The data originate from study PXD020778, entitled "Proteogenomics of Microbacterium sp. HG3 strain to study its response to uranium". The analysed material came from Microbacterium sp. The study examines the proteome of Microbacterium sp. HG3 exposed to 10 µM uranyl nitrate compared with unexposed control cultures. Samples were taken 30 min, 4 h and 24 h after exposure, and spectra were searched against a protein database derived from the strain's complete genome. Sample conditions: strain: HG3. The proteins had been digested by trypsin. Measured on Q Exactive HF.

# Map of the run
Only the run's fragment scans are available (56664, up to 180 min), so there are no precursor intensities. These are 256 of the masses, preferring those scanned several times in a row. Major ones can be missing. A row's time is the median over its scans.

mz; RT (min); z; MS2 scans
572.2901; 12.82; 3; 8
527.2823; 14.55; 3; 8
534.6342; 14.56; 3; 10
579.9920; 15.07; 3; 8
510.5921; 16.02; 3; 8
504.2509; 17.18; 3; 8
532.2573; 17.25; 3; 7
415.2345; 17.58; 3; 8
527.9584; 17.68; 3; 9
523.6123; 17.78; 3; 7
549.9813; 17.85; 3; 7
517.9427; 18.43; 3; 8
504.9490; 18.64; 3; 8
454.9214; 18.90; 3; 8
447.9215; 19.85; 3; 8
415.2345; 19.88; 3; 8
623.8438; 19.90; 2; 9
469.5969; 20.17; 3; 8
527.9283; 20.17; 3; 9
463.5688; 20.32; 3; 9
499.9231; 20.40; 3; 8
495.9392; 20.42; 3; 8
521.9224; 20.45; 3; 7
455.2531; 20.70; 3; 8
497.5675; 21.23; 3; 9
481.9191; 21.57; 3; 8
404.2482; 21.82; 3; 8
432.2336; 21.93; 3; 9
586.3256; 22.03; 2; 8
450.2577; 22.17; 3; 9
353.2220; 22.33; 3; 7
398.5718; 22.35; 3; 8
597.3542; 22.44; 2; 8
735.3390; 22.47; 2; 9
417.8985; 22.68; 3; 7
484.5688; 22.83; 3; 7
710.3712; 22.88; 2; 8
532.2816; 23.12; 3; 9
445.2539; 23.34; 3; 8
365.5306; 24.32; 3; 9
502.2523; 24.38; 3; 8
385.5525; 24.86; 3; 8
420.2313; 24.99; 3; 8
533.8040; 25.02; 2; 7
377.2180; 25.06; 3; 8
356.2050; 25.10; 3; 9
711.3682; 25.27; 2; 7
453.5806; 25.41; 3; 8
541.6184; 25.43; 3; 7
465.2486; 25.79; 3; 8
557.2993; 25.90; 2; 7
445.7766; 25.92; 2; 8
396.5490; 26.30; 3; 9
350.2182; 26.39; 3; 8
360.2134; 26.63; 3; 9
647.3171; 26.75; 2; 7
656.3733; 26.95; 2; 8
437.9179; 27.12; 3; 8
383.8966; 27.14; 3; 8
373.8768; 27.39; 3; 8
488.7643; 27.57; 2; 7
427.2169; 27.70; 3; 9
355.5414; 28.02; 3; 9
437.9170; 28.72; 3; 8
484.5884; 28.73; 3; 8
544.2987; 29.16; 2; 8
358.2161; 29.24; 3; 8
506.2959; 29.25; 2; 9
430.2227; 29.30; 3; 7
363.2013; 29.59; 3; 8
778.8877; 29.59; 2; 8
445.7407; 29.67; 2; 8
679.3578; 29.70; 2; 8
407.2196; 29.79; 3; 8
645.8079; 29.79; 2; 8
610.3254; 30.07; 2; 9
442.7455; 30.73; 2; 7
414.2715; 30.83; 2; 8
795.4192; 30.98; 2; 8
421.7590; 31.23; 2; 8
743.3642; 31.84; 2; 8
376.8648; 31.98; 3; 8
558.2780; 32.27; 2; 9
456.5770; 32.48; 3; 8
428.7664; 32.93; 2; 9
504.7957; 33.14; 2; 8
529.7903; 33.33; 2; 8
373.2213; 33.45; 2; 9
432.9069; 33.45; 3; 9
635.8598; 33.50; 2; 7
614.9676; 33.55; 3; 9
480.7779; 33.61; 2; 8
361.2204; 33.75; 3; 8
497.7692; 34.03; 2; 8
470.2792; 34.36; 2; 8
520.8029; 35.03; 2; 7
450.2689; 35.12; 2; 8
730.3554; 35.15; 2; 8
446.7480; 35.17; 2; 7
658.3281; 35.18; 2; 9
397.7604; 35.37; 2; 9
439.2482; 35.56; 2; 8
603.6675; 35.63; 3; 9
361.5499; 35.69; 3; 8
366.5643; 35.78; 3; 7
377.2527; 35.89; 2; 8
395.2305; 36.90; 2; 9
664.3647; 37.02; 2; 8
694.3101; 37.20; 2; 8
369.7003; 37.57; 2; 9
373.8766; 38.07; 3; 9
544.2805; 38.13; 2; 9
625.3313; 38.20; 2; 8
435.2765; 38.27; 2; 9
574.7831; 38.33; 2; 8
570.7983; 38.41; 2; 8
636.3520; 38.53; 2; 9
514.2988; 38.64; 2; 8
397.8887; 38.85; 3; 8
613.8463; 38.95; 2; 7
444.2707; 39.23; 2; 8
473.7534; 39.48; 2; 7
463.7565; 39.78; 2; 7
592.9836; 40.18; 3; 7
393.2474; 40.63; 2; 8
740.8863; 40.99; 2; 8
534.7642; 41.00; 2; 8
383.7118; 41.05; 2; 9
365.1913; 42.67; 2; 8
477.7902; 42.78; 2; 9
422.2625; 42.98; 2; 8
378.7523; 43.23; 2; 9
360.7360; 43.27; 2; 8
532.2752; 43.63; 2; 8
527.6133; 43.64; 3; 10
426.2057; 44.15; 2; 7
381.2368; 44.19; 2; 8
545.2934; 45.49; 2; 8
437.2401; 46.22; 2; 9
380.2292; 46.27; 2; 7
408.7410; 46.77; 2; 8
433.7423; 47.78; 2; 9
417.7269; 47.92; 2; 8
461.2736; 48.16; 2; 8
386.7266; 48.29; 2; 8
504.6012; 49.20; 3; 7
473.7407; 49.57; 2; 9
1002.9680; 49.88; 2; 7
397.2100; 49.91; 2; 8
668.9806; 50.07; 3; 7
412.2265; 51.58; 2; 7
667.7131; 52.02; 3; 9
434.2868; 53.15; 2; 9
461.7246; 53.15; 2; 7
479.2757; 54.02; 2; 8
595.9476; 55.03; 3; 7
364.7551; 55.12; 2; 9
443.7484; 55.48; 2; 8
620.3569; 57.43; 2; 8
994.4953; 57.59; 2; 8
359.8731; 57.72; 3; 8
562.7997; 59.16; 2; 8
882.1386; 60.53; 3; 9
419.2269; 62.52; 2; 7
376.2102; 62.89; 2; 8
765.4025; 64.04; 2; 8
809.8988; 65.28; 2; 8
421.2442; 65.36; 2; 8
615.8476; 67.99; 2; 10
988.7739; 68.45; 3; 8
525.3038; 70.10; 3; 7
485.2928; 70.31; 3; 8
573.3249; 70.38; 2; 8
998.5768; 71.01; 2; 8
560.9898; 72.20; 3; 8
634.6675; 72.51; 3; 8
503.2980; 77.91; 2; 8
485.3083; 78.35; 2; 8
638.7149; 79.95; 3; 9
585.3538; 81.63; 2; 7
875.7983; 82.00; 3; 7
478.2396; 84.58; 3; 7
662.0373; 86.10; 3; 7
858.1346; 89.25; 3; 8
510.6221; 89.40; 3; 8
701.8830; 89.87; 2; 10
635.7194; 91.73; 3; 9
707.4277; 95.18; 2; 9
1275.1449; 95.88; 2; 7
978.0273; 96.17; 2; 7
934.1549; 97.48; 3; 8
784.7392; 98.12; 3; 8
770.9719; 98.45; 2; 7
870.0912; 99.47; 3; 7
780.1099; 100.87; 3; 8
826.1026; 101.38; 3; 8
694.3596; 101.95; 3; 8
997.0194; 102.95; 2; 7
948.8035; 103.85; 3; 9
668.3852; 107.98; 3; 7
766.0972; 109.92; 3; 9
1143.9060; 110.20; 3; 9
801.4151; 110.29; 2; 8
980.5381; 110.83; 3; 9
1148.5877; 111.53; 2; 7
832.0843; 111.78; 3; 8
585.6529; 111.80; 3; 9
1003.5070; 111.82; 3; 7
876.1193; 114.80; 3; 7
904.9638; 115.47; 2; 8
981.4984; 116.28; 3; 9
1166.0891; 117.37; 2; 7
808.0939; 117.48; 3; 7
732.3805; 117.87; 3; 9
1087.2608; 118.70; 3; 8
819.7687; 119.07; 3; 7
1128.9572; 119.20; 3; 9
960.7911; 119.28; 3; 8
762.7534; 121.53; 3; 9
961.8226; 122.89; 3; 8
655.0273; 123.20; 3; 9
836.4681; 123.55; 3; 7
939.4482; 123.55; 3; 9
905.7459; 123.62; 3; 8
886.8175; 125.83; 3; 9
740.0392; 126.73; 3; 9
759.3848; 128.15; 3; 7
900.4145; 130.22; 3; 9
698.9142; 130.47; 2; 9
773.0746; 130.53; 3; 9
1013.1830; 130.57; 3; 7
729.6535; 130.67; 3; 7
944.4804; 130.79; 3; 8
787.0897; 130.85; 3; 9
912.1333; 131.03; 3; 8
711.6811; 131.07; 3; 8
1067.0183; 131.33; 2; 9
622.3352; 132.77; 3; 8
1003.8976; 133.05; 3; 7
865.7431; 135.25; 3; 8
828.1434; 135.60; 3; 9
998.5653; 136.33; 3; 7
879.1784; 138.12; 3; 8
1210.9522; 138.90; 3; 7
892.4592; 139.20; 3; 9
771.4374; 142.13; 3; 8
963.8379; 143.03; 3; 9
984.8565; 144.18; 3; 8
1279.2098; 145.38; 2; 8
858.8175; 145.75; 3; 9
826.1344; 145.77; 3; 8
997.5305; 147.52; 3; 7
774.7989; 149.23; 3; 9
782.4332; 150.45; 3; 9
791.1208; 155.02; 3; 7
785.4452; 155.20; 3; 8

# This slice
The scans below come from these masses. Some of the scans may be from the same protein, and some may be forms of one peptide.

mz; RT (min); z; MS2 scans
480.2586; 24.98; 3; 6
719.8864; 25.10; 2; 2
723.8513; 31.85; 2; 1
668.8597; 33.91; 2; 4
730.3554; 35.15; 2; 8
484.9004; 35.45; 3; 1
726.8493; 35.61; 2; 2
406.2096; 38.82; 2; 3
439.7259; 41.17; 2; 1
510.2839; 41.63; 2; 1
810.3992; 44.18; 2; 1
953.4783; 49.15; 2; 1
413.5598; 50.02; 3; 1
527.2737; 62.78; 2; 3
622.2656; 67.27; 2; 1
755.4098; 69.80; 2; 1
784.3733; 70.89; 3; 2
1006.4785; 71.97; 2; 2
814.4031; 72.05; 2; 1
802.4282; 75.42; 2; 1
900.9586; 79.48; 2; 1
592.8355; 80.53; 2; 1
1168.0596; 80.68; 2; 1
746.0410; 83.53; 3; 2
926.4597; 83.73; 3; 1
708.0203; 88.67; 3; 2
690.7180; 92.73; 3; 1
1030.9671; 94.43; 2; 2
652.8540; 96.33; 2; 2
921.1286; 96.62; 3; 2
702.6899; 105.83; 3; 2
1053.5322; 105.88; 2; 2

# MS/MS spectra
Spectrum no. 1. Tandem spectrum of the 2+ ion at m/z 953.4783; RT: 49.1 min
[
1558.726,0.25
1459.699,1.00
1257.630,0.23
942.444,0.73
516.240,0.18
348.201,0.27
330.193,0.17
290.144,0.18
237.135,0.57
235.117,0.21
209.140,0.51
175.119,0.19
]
Ranking:
1) LPHVSDTTLPTEVPEDR: 0.90
Peak annotations:
y1 175.119
int. HV-CO 209.140
int. PH 235.117
int. HV 237.135
y2 290.144
b3-H2O 330.193
b3 348.201
y4 516.240
y8 942.444
y11 1257.630
y13 1459.699

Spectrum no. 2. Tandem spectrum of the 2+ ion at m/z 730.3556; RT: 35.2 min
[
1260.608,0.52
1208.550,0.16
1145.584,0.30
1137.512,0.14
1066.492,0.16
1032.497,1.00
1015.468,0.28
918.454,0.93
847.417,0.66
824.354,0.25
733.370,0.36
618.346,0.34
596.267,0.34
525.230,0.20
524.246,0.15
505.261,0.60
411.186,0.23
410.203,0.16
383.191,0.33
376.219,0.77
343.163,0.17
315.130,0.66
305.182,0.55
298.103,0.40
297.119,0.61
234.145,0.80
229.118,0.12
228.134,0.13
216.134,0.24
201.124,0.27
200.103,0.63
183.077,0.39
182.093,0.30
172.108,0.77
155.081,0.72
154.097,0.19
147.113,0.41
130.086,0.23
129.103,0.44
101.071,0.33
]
Ranking:
1) QADLNANDIEAASK: 0.99
Peak annotations:
a1 101.071
y1-H2O 129.103
y1-NH3 130.086
y1 147.113
a2 172.108
b2-H2O 182.093
b2-NH3 183.077
b2 200.103
int. DL-CO 201.124
y2-H2O 216.134
int. LN 228.134
int. DL 229.118
y2 234.145
b3-H2O 297.119
b3-NH3 298.103
y3 305.182
b3 315.130
int. DLN 343.163
y4 376.219
b4-H2O 410.203
b4-NH3 411.186
y5 505.261
b5-H2O 524.246
b5-NH3 525.230
b6-NH3 596.267
y6 618.346
y7 733.370
b8-H2O 824.354
y8 847.417
y9 918.454
y10-NH3 1015.468
y10 1032.497
b11-H2O 1137.512
y11 1145.584
b12-H2O 1208.550
y12 1260.608

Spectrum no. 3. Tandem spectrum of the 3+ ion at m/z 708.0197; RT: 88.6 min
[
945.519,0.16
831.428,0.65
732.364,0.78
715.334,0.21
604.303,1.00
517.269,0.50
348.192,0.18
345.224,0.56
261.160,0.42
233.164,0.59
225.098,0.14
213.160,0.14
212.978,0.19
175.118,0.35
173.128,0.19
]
Ranking:
1) FLSPDM(+15.99)EAVTALVQSGDVAR: 0.90
Peak annotations:
y1 175.118
int. LV 213.160
a2 233.164
b2 261.160
y3 345.224
b3 348.192
y5 517.269
y6 604.303
y7-NH3 715.334
y7 732.364
y8 831.428

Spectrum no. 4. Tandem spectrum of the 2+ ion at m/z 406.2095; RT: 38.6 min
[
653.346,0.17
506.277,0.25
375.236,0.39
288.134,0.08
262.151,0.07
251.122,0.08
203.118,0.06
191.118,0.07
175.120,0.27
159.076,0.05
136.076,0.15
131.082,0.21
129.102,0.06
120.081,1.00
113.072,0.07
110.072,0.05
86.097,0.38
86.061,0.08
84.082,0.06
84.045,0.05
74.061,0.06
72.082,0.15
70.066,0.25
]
Ranking:
1) GTFMLSR: 0.99
Source protein: NAD(P)-dependent oxidoreductase (NMQ05_16205, A0ACD4B5H1, Microbacterium maritypicum)
Peak annotations:
immonium T 74.061
immonium L/I 86.097
immonium F 120.081
a2 131.082
b2 159.076
y1 175.120
y2 262.151
b3-H2O 288.134
y3 375.236
y4 506.277
y5 653.346

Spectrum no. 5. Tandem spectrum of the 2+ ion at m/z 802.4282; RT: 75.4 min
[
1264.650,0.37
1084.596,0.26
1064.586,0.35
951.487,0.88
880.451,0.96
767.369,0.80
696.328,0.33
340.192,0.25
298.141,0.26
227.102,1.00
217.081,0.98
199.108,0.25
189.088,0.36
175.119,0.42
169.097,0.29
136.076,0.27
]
Ranking:
1) LPEAELALAATGYER: 0.90
Peak annotations:
immonium Y 136.076
y1 175.119
int. PE-CO 199.108
int. PE 227.102
int. PEA 298.141
b3 340.192
y6 696.328
y7 767.369
y8 880.451
y9 951.487
y10 1064.586
y12 1264.650

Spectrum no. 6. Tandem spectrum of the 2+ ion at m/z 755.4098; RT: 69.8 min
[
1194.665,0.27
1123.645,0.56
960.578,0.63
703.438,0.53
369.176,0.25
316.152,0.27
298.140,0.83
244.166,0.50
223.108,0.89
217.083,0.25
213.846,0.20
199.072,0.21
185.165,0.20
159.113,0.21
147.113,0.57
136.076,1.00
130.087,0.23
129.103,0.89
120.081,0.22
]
Ranking:
1) ESVAYGTVGSLSVLK: 0.90
Source protein: Sugar ABC transporter substrate-binding protein (F6W70_15995, A0AAD3X1B2, Microbacterium maritypicum)
Peak annotations:
y1-H2O 129.103
y1-NH3 130.087
immonium Y 136.076
y1 147.113
b2-H2O 199.072
b2 217.083
b3-H2O 298.140
b3 316.152
b4-H2O 369.176
y7 703.438
y10 960.578
y11 1123.645

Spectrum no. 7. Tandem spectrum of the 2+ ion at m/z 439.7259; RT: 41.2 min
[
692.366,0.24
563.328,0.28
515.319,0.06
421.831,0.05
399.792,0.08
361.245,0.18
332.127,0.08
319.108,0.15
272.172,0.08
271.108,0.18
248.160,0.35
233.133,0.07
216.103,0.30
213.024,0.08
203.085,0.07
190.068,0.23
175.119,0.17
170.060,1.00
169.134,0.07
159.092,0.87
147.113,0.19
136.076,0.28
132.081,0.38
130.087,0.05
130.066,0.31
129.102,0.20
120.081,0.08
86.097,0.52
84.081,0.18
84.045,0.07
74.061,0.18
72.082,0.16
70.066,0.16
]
Ranking:
1) WEAMLTK: 0.99
Peak annotations:
immonium T 74.061
immonium E-H2O 84.045
immonium K-NH3 84.081
immonium L/I 86.097
y1-H2O 129.102
y1-NH3 130.087
y1 147.113
immonium W 159.092
y2 248.160
int. EAM 332.127
y3 361.245
y5 563.328
y6 692.366

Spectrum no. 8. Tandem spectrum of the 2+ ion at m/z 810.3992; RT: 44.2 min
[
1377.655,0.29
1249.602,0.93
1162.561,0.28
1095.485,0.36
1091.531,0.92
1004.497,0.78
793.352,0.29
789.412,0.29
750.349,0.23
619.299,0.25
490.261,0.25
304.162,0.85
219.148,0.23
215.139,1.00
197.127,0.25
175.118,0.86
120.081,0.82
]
Ranking:
1) EIGASASSQAVESLDR: 0.99
Peak annotations:
y1 175.118
a2 215.139
y4 490.261
y5 619.299
y7 789.412
y9 1004.497
y10 1091.531
y11 1162.561
y12 1249.602
y14 1377.655

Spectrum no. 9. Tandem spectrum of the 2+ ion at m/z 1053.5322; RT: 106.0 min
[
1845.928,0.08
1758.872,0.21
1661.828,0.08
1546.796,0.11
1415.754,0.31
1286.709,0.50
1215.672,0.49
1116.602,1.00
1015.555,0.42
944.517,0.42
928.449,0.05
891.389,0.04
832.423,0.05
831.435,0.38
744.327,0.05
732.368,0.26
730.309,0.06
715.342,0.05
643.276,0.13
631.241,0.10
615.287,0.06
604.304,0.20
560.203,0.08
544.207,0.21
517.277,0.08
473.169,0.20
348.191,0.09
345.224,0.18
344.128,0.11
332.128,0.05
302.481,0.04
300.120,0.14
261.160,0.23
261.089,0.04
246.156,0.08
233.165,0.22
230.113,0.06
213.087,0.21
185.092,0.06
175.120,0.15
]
Relative to scan 3, this peptide measures about 15.99 Da lighter. Shared peaks include scan 3's b2, b3, y1, y3, y5, y6, y7 and y8.
Ranking:
1) FLSPDMEAVTALVQSGDVAR: 0.99
Peak annotations:
y1 175.120
int. SP 185.092
int. PD 213.087
a2 233.165
y2 246.156
int. ME 261.089
b2 261.160
int. SPD 300.120
int. MEA 332.128
int. PDM 344.128
y3 345.224
b3 348.191
int. PDME 473.169
y5 517.277
int. PDMEA 544.207
y6 604.304
int. PDMEAV 643.276
y7-NH3 715.342
y7 732.368
y8 831.435
b8 891.389
y9 944.517
y10 1015.555
y11 1116.602
y12 1215.672
y13 1286.709
y14 1415.754
y15 1546.796
y16 1661.828
y17 1758.872

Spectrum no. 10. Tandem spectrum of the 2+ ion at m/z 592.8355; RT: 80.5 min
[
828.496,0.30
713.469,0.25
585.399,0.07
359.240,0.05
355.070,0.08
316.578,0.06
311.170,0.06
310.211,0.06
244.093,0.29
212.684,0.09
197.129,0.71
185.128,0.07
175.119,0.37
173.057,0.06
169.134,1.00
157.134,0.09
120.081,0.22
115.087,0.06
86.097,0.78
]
Ranking:
1) GDALDGALLLAR: 0.99
Source protein: ATPase (F6W70_04700, A0AAD3X5H8, Microbacterium maritypicum)
Peak annotations:
immonium L/I 86.097
int. AL-CO 157.134
b2 173.057
y1 175.119
int. AL 185.128
b3 244.093
y3 359.240
y7 713.469
y8 828.496

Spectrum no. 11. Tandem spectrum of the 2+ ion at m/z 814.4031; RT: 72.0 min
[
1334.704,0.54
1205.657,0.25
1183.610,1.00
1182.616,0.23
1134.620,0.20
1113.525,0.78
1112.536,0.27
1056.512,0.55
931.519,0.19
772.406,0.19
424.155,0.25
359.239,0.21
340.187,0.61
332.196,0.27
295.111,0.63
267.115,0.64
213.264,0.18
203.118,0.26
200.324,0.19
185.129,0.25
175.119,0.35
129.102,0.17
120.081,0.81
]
Ranking:
1) M(+15.99)FEATTTSGLVDALR: 0.90
Peak annotations:
immonium F 120.081
y1 175.119
a2 267.115
b2 295.111
y3 359.239
b3 424.155
y9 931.519

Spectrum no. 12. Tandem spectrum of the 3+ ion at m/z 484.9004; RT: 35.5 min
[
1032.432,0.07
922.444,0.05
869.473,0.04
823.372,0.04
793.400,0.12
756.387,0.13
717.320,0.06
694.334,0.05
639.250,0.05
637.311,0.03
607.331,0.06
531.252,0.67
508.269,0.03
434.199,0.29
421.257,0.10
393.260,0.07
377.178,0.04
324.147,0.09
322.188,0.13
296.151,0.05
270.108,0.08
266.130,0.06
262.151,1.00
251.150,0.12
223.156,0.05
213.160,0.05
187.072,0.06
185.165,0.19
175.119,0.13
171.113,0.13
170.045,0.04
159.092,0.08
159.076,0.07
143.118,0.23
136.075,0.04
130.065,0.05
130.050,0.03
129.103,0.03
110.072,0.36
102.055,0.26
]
Ranking:
1) VALHWEGEPGDSR: 0.99
Peak annotations:
immonium E 102.055
immonium H 110.072
a2 143.118
int. EG-CO 159.076
immonium W 159.092
b2 171.113
y1 175.119
int. EG 187.072
int. LH-CO 223.156
int. LH 251.150
y2 262.151
y5 2+ 266.130
int. PGD 270.108
int. HW-CO 296.151
int. ALH 322.188
int. HW 324.147
y3 377.178
a4 393.260
b4 421.257
y4 434.199
int. ALHW 508.269
y5 531.252
b5 607.331
y7 717.320
b7 793.400
b8 922.444
y9 1032.432

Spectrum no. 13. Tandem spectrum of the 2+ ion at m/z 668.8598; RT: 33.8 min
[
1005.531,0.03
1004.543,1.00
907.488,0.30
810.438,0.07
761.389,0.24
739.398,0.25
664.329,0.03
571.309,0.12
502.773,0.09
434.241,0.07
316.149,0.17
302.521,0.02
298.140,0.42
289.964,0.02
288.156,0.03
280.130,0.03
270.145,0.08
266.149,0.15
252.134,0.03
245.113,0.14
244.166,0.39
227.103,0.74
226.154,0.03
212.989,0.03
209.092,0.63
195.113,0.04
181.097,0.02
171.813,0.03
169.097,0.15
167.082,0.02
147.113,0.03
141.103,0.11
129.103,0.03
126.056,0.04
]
Ranking: unknown

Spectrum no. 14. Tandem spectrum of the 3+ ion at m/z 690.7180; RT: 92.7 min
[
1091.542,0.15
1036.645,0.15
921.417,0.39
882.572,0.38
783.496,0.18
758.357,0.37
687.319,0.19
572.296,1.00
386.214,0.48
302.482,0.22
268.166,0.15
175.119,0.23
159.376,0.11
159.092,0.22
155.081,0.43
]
Ranking:
1) KLVILTDVPGLYADWPNR: 0.99
Peak annotations:
int. PG 155.081
immonium W 159.092
y1 175.119
int. PGL 268.166
y3 386.214
y4 572.296
y5 687.319
y6 758.357
b7 783.496
b8 882.572
y7 921.417
b10 1036.645
y9 1091.542

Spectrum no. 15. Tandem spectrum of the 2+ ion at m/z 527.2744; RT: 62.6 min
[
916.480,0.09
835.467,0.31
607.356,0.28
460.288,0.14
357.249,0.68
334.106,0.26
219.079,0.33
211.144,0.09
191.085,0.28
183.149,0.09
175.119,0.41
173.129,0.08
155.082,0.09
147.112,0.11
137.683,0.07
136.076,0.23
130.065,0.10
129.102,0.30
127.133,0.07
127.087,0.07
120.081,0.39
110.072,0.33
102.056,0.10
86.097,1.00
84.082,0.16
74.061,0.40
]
Ranking:
1) M(+15.99)ADLFTAIR: 0.99
Source protein: Tryptophan synthase alpha chain (trpA, A0AAJ5VEB7, Microbacterium maritypicum)
Peak annotations:
immonium T 74.061
immonium L/I 86.097
immonium F 120.081
b2-CH4SO 155.082
y1 175.119
a2 191.085
b2 219.079
b3 334.106
y4 460.288
y5 607.356
y7 835.467

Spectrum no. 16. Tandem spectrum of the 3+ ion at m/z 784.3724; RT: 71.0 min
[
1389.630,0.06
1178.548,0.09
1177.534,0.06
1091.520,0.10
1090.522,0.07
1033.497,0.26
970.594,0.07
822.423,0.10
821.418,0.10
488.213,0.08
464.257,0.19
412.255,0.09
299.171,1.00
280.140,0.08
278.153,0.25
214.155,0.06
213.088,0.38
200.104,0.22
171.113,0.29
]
Ranking:
1) VAQLPDFGAGAM(+15.99)SGPDGGSGVSVMK: 0.90
Source protein: Extracellular solute-binding protein (PWF71_02390, A0AAJ5VC53, Microbacterium maritypicum)
Peak annotations:
b2 171.113
int. AQ 200.104
int. PD 213.088
y2 278.153
b3 299.171
b4 412.255
y4 464.257
int. PDFGA 488.213
y9 821.418
y9 iso1 822.423
y11 1033.497
y12 1090.522

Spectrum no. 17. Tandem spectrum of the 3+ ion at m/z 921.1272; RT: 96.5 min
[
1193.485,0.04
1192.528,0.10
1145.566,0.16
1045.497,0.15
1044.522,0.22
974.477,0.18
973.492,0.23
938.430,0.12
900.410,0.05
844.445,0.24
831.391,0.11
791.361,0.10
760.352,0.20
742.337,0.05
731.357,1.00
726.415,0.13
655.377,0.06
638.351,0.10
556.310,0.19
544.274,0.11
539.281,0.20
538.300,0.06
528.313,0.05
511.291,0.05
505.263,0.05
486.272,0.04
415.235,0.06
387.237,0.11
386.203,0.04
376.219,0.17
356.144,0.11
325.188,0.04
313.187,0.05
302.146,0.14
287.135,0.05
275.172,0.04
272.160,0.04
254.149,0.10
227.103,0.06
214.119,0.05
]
Ranking:
1) GITANVVAPGFIETDMTAELPEETQK: 0.90
Source protein: Beta-ketoacyl-ACP reductase (NMQ05_08155, A0ACD4BAD6, Microbacterium maritypicum)
Peak annotations:
int. NV 214.119
int. PE 227.103
b3-H2O 254.149
b3 272.160
y2 275.172
int. TAN 287.135
int. NVV 313.187
b4-H2O 325.188
int. PEE 356.144
y3 376.219
int. TANV 386.203
int. PGFI 415.235
y4 505.263
a6 528.313
b6-H2O 538.300
b6-NH3 539.281
int. PGFIE 544.274
b6 556.310
b7-NH3 638.351
b7 655.377
b8 726.415
y6 731.357
y7 844.445
y8 973.492
y9 1044.522
y10 1145.566

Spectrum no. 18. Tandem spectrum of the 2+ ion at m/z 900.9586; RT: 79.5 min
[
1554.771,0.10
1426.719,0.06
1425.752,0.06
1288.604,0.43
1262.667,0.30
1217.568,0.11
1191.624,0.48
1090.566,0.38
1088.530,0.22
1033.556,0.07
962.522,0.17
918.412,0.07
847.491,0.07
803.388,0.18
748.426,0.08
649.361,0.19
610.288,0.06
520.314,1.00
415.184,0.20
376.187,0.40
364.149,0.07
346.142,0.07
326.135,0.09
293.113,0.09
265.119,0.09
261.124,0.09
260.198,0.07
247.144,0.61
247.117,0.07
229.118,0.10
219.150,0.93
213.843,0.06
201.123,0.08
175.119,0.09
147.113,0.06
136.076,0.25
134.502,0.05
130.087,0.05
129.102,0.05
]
Ranking:
1) FVEYATGADVVEPYLK: 0.99
Source protein: Sugar ABC transporter substrate-binding protein (F6W70_15995, A0AAD3X1B2, Microbacterium maritypicum)
Peak annotations:
y1-H2O 129.102
y1-NH3 130.087
immonium Y 136.076
y1 147.113
int. VE-CO 201.123
a2 219.150
int. VE 229.118
b2 247.144
y2 260.198
int. PY 261.124
int. EY-CO 265.119
int. EY 293.113
int. EYA-H2O 346.142
int. EYA 364.149
b3 376.187
y4 520.314
b5 610.288
y5 649.361
y6 748.426
y7 847.491
y8 962.522
y9 1033.556
y11 1191.624
y12 1262.667
y14 1554.771

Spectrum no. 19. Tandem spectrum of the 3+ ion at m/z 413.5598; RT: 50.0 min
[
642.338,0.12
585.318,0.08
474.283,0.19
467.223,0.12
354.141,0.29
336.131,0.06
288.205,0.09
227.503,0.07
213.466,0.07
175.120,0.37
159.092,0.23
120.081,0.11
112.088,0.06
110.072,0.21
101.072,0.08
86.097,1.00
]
Ranking:
1) SEHIIGQWLR: 0.99
Source protein: Aldo/keto reductase (PWF71_09635, A0AAJ5SJL3, Microbacterium maritypicum)
Peak annotations:
immonium L/I 86.097
immonium Q 101.072
immonium H 110.072
immonium R-NH3 112.088
immonium W 159.092
y1 175.120
y2 288.205
b3-H2O 336.131
b3 354.141
b4 467.223
y3 474.283
y4-NH3 585.318
y5-NH3 642.338

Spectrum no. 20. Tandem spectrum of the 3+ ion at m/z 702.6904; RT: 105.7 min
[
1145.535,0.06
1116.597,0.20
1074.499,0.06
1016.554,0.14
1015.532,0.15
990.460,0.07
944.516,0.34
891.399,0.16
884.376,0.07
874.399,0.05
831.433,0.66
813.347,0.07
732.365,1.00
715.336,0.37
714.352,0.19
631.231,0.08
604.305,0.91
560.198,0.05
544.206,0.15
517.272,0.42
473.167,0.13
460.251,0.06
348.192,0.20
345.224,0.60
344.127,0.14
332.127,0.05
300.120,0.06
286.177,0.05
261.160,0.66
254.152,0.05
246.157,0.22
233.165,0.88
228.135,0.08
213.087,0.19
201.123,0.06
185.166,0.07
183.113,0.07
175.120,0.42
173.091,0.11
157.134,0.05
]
The same neutral mass as scan 9, in a different charge state and at about the same time. Recurring here: scan 9's y2, y3, y5, y6, y7, y8, y9 and y11.
Ranking:
1) FLSPDMEAVTALVQSGDVAR: 0.99
Peak annotations:
int. TA 173.091
y1 175.120
int. LS-H2O 183.113
int. LS 201.123
int. PD 213.087
int. VQ 228.135
a2 233.165
y2 246.157
b2 261.160
int. TAL 286.177
int. SPD 300.120
int. MEA 332.127
int. PDM 344.127
y3 345.224
b3 348.192
y4 460.251
int. PDME 473.167
y5 517.272
int. PDMEA 544.206
y6 604.305
y7-H2O 714.352
y7-NH3 715.336
y7 732.365
y8 831.433
b8 891.399
y9 944.516
b9 990.460
y11 1116.597

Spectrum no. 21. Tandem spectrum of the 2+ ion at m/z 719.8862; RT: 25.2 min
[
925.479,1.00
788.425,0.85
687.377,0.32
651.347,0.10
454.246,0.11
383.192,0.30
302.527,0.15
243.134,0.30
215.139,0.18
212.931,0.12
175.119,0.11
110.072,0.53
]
Ranking:
1) LEGTIHTAAEQIR: 0.90
Source protein: NAD(P)-dependent oxidoreductase (NMQ05_16205, A0ACD4B5H1, Microbacterium maritypicum)
Peak annotations:
immonium H 110.072
y1 175.119
a2 215.139
b2 243.134
b4-H2O 383.192
b6 651.347
y6 687.377
y7 788.425
y8 925.479

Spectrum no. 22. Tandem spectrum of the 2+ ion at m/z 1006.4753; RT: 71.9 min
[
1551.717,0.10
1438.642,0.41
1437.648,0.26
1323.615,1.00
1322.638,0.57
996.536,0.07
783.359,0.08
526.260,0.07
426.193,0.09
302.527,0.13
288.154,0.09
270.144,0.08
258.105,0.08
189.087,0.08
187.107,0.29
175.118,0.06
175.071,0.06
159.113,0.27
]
Ranking:
1) SVTSSIDPDDLVQESYTR: 0.90
Source protein: Sigma-70 family RNA polymerase sigma factor (F6W70_14525, A0AAD3ZYE7, Microbacterium maritypicum)
Peak annotations:
a2 159.113
int. SS 175.071
y1 175.118
b2 187.107
int. TS 189.087
int. QE 258.105
b3-H2O 270.144
b3 288.154
y4 526.260
y6 783.359
y12 1437.648
y12 iso1 1438.642

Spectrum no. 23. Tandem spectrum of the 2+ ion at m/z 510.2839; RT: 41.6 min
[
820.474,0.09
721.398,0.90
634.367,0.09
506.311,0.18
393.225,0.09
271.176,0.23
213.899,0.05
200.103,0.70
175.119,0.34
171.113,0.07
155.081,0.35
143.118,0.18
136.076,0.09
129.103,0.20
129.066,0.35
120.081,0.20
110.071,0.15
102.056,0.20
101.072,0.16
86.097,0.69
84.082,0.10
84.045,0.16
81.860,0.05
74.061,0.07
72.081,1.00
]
Ranking:
1) AGAVSQLAFR: 0.99
Source protein: Sigma-70 family RNA polymerase sigma factor (F6W70_14525, A0AAD3ZYE7, Microbacterium maritypicum)
Peak annotations:
immonium V 72.081
immonium Q-NH3 84.045
immonium L/I 86.097
a2 101.072
immonium F 120.081
b2 129.066
int. AV-CO 143.118
int. AV 171.113
y1 175.119
b3 200.103
y3 393.225
y4 506.311
y5 634.367
y6 721.398
y7 820.474

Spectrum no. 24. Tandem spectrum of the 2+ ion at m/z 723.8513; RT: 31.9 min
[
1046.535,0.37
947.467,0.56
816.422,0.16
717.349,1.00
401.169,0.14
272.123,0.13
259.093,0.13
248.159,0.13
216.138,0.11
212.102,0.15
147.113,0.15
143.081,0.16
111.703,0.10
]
Ranking:
1) AAEEVMVPATSGER: 0.90
Peak annotations:
b2 143.081
int. EE 259.093
b3 272.123
b4 401.169
y7 717.349
y8 816.422
y9 947.467
y10 1046.535

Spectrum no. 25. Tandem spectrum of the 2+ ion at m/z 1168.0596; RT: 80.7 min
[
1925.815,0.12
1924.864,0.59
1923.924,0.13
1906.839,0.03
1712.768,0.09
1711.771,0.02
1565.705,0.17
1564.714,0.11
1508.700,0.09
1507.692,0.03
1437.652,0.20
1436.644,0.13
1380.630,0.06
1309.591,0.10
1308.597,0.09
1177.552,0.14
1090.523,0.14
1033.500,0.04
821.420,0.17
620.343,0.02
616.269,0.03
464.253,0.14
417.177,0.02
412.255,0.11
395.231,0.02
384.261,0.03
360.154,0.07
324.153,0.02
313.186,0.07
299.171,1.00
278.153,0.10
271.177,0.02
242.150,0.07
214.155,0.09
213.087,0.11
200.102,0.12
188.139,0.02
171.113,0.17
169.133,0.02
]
Relative to scan 16, the neutral mass is about 15.99 Da lighter. The peaks in common include scan 16's b2, b3, b4, y2, y4, y9, y11 and y12.
Ranking:
1) VAQLPDFGAGAMSGPDGGSGVSVMK: 0.99
Source protein: Extracellular solute-binding protein (PWF71_02390, A0AAJ5VC53, Microbacterium maritypicum)
Peak annotations:
b2 171.113
int. AQ 200.102
int. PD 213.087
int. QL-CO 214.155
int. QL 242.150
a3 271.177
y2 278.153
b3 299.171
int. AQL 313.186
int. PDF 360.154
a4 384.261
b4-NH3 395.231
b4 412.255
int. PDFG 417.177
y4 464.253
y6 620.343
y9 821.420
y11 1033.500
y12 1090.523
y13 1177.552
y14 1308.597
y14 iso1 1309.591
y16 1436.644
y16 iso1 1437.652
y17 1507.692
y18 1564.714
y18 iso1 1565.705
y19 1711.771
y21-NH3 1906.839

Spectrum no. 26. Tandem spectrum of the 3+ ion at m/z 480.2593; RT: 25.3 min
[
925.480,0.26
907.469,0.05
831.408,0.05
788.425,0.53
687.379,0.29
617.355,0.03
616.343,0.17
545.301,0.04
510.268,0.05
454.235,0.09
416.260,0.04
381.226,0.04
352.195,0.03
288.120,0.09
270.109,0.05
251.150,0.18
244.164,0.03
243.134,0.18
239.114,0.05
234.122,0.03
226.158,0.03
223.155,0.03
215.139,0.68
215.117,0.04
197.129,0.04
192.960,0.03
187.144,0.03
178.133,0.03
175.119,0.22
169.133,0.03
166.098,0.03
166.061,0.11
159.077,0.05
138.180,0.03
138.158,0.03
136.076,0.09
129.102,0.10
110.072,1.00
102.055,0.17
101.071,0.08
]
Same neutral mass as scan 21, in a different charge state and at about the same time. The peaks in common include that scan's b2, y1, y6, y7 and y8.
Ranking:
1) LEGTIHTAAEQIR: 0.99
Source protein: NAD(P)-dependent oxidoreductase (NMQ05_16205, A0ACD4B5H1, Microbacterium maritypicum)
Peak annotations:
immonium Q 101.071
immonium E 102.055
immonium H 110.072
int. GT 159.077
y1 175.119
a2 215.139
int. IH-CO 223.155
int. HT 239.114
b2 243.134
int. IH 251.150
int. EGT-H2O 270.109
int. EGT 288.120
int. TIH 352.195
y3 416.260
y8-H2O 2+ 454.235
y4 545.301
y5 616.343
y6 687.379
y7 788.425
y8-H2O 907.469
y8 925.480

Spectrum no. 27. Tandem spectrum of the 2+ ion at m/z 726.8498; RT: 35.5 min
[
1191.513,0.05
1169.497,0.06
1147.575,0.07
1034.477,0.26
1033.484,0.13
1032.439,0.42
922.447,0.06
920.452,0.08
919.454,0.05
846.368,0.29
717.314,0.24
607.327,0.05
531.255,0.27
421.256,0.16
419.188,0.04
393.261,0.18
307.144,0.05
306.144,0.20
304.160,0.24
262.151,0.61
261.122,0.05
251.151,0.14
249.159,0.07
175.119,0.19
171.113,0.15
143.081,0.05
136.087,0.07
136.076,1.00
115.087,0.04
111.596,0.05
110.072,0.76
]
The same neutral mass as scan 12, in a different charge state and at about the same time. Shared peaks include scan 12's b4, b5, b8, y1, y2, y5, y7 and y9.
Ranking:
1) VALHWEGEPGDSR: 0.99
Peak annotations:
immonium H 110.072
b2 171.113
y1 175.119
int. LH 251.151
y2 262.151
a4 393.261
b4 421.256
y5 531.255
b5 607.327
y7 717.314
y8 846.368
b8 922.447
y9 1032.439
y10 1169.497

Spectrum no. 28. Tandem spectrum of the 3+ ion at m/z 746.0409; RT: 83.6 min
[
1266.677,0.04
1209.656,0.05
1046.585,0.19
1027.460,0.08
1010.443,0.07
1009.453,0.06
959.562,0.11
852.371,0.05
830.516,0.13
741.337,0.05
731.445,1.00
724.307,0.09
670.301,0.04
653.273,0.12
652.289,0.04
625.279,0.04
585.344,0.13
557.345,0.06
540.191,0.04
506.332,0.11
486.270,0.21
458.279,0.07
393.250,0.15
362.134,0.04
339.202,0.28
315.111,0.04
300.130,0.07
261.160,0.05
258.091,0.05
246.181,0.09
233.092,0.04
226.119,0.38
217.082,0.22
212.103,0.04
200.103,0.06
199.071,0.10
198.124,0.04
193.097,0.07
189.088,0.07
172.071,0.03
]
Ranking:
1) AGNGPC(+57.02)LAQTGYSEVPQLFVK: 0.99
Source protein: Extracellular solute-binding protein (PWF71_02390, A0AAJ5VC53, Microbacterium maritypicum)
Peak annotations:
int. GN 172.071
int. SE-CO 189.088
int. PQ-CO 198.124
int. SE-H2O 199.071
int. AQ 200.103
int. SE 217.082
int. PQ 226.119
y2 246.181
int. PC(+57.02) 258.091
int. LF 261.160
b4 300.130
int. GPC(+57.02) 315.111
int. PQL 339.202
y3 393.250
int. PQLF 486.270
y4 506.332
b6-NH3 540.191
int. PQLFV 585.344
b7-H2O 652.289
b7-NH3 653.273
b7 670.301
b8-NH3 724.307
y6 731.445
b8 741.337
y7 830.516
b9-NH3 852.371
y8 959.562
b11-H2O 1009.453
b11-NH3 1010.443
b11 1027.460
y9 1046.585
y10 1209.656
y11 1266.677

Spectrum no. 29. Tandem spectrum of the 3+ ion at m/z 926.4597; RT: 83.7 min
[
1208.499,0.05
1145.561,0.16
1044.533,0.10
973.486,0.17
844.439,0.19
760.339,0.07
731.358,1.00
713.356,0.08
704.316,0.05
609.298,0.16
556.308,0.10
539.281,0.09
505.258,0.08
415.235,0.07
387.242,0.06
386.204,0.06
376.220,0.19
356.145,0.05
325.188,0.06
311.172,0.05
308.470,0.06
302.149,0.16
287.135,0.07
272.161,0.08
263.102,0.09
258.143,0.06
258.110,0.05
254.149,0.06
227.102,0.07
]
Compared with scan 17, the neutral mass is about 16.00 Da heavier. The peaks in common include scan 17's b6, y3, y4, y6, y7, y8, y9 and y10.
Ranking:
1) GITANVVAPGFIETDM(+15.99)TAELPEETQK: 0.90
Source protein: Beta-ketoacyl-ACP reductase (NMQ05_08155, A0ACD4BAD6, Microbacterium maritypicum)
Peak annotations:
int. PE 227.102
b3-H2O 254.149
y2-NH3 258.143
b3 272.161
int. TAN 287.135
int. PGF 302.149
b4-H2O 325.188
int. PEE 356.145
y3 376.220
int. TANV 386.204
int. PGFI 415.235
y4 505.258
b6-NH3 539.281
b6 556.308
y12 2+ 704.316
y6-H2O 713.356
y6 731.358
y7 844.439
y8 973.486
y9 1044.533
y10 1145.561

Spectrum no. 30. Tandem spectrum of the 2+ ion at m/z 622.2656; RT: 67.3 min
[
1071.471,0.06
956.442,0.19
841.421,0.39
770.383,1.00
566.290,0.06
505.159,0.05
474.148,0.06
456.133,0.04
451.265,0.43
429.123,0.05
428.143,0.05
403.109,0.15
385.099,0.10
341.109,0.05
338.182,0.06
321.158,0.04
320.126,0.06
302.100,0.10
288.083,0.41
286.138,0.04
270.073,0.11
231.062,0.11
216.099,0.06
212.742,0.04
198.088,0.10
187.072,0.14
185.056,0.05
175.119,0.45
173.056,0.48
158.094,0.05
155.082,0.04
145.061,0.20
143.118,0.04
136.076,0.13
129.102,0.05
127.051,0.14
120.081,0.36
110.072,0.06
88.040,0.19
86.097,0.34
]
Ranking:
1) DGDDAFGDLYR: 0.99
Peak annotations:
immonium L/I 86.097
a1 88.040
immonium F 120.081
immonium Y 136.076
a2 145.061
y1-NH3 158.094
b2 173.056
y1 175.119
int. DA 187.072
int. DD 231.062
b3-H2O 270.073
int. GDL 286.138
b3 288.083
int. DDA 302.100
int. FGD 320.126
y2-NH3 321.158
y2 338.182
b4-H2O 385.099
b4 403.109
y3 451.265
b5-H2O 456.133
b5 474.148
y4 566.290
y6 770.383
y7 841.421
y8 956.442
y9 1071.471

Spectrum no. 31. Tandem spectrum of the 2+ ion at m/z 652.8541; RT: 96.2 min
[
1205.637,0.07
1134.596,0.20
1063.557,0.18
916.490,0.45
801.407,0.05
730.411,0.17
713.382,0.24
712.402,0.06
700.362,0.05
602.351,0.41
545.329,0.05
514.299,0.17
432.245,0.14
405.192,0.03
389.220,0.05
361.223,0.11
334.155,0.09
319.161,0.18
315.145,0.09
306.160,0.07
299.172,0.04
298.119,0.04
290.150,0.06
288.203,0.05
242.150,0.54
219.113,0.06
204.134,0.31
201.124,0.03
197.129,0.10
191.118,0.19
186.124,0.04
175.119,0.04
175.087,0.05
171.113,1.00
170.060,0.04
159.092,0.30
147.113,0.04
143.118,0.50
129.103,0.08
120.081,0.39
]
Ranking:
1) VAAFWQGLLDGK: 0.99
Source protein: Extracellular solute-binding protein (PWF71_02390, A0AAJ5VC53, Microbacterium maritypicum)
Peak annotations:
immonium F 120.081
y1-H2O 129.103
a2 143.118
y1 147.113
immonium W 159.092
b2 171.113
y2-H2O 186.124
int. AF-CO 191.118
y2 204.134
int. AF 219.113
b3 242.150
int. AAF 290.150
int. QGL 299.172
int. FW-CO 306.160
int. WQ 315.145
y3 319.161
int. FW 334.155
a4 361.223
b4 389.220
int. AFW 405.192
y4 432.245
y5 545.329
y6 602.351
y7-H2O 712.402
y7-NH3 713.382
y7 730.411
y8 916.490
y9 1063.557
y10 1134.596
y11 1205.637

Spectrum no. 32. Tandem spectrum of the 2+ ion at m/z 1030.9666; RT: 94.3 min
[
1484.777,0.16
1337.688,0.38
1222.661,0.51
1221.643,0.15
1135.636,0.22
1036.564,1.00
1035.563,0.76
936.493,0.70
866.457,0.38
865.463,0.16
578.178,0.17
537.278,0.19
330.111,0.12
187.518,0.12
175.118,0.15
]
Ranking:
1) MSEDDFDSVVATNLGGTFR: 0.90
Source protein: Beta-ketoacyl-ACP reductase (NMQ05_08155, A0ACD4BAD6, Microbacterium maritypicum)
Peak annotations:
y1 175.118
b3-H2O 330.111
y5 537.278
b5 578.178
y8 865.463
y9 936.493
y10 1035.563
y12 1221.643

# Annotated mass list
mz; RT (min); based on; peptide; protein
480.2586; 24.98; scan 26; LEGTIHTAAEQIR; NAD(P)-dependent oxidoreductase (A0ACD4B5H1)
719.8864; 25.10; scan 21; LEGTIHTAAEQIR; NAD(P)-dependent oxidoreductase (A0ACD4B5H1)
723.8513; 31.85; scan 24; AAEEVMVPATSGER; -
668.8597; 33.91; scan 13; unlabelled; -
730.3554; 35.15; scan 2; QADLNANDIEAASK; -
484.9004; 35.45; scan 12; VALHWEGEPGDSR; -
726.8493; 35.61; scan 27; VALHWEGEPGDSR; -
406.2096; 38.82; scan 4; GTFMLSR; NAD(P)-dependent oxidoreductase (A0ACD4B5H1)
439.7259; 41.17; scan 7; WEAMLTK; -
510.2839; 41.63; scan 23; AGAVSQLAFR; Sigma-70 family RNA polymerase sigma factor (A0AAD3ZYE7)
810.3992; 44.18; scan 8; EIGASASSQAVESLDR; -
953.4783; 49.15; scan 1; LPHVSDTTLPTEVPEDR; -
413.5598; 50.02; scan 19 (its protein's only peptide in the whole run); SEHIIGQWLR; Aldo/keto reductase (A0AAJ5SJL3) (rests on one peptide)
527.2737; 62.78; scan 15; M(+15.99)ADLFTAIR; trpA
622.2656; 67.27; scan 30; DGDDAFGDLYR; -
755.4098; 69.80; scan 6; ESVAYGTVGSLSVLK; Sugar ABC transporter substrate-binding protein (A0AAD3X1B2)
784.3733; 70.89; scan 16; VAQLPDFGAGAM(+15.99)SGPDGGSGVSVMK; Extracellular solute-binding protein (A0AAJ5VC53)
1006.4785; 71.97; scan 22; SVTSSIDPDDLVQESYTR; Sigma-70 family RNA polymerase sigma factor (A0AAD3ZYE7)
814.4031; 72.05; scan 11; M(+15.99)FEATTTSGLVDALR; -
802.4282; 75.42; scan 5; LPEAELALAATGYER; -
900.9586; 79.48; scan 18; FVEYATGADVVEPYLK; Sugar ABC transporter substrate-binding protein (A0AAD3X1B2)
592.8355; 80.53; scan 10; GDALDGALLLAR; ATPase (A0AAD3X5H8)
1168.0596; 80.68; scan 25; VAQLPDFGAGAMSGPDGGSGVSVMK; Extracellular solute-binding protein (A0AAJ5VC53)
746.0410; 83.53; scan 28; AGNGPC(+57.02)LAQTGYSEVPQLFVK; Extracellular solute-binding protein (A0AAJ5VC53)
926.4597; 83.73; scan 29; GITANVVAPGFIETDM(+15.99)TAELPEETQK; Beta-ketoacyl-ACP reductase (A0ACD4BAD6)
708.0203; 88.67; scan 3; FLSPDM(+15.99)EAVTALVQSGDVAR; -
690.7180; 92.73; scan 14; KLVILTDVPGLYADWPNR; -
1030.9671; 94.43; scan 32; MSEDDFDSVVATNLGGTFR; Beta-ketoacyl-ACP reductase (A0ACD4BAD6)
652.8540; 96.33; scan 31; VAAFWQGLLDGK; Extracellular solute-binding protein (A0AAJ5VC53)
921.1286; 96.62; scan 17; GITANVVAPGFIETDMTAELPEETQK; Beta-ketoacyl-ACP reductase (A0ACD4BAD6)
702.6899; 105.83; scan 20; FLSPDMEAVTALVQSGDVAR; -
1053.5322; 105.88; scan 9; FLSPDMEAVTALVQSGDVAR; -

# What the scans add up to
- Scans 4, 21 and 26: 2 peptides of NAD(P)-dependent oxidoreductase (NMQ05_16205, A0ACD4B5H1, Microbacterium maritypicum). These scans cover residues 45-57 and 123-129 of its 276 residues.
- Scans 6 and 18: 2 peptides of Sugar ABC transporter substrate-binding protein (F6W70_15995, A0AAD3X1B2, Microbacterium maritypicum). These scans cover residues 295-309 and 320-335 of its 413 residues.
- Scans 16, 25, 28 and 31: 3 peptides of Extracellular solute-binding protein (PWF71_02390, A0AAJ5VC53, Microbacterium maritypicum). These scans cover residues 97-117, 238-249 and 298-322 of its 437 residues.
- Scans 17, 29 and 32: 2 peptides of Beta-ketoacyl-ACP reductase (NMQ05_08155, A0ACD4BAD6, Microbacterium maritypicum). These scans cover residues 89-107 and 164-189 of its 236 residues.
- Scans 22 and 23: 2 peptides of Sigma-70 family RNA polymerase sigma factor (F6W70_14525, A0AAD3ZYE7, Microbacterium maritypicum). These scans cover residues 48-65 and 165-174 of its 682 residues.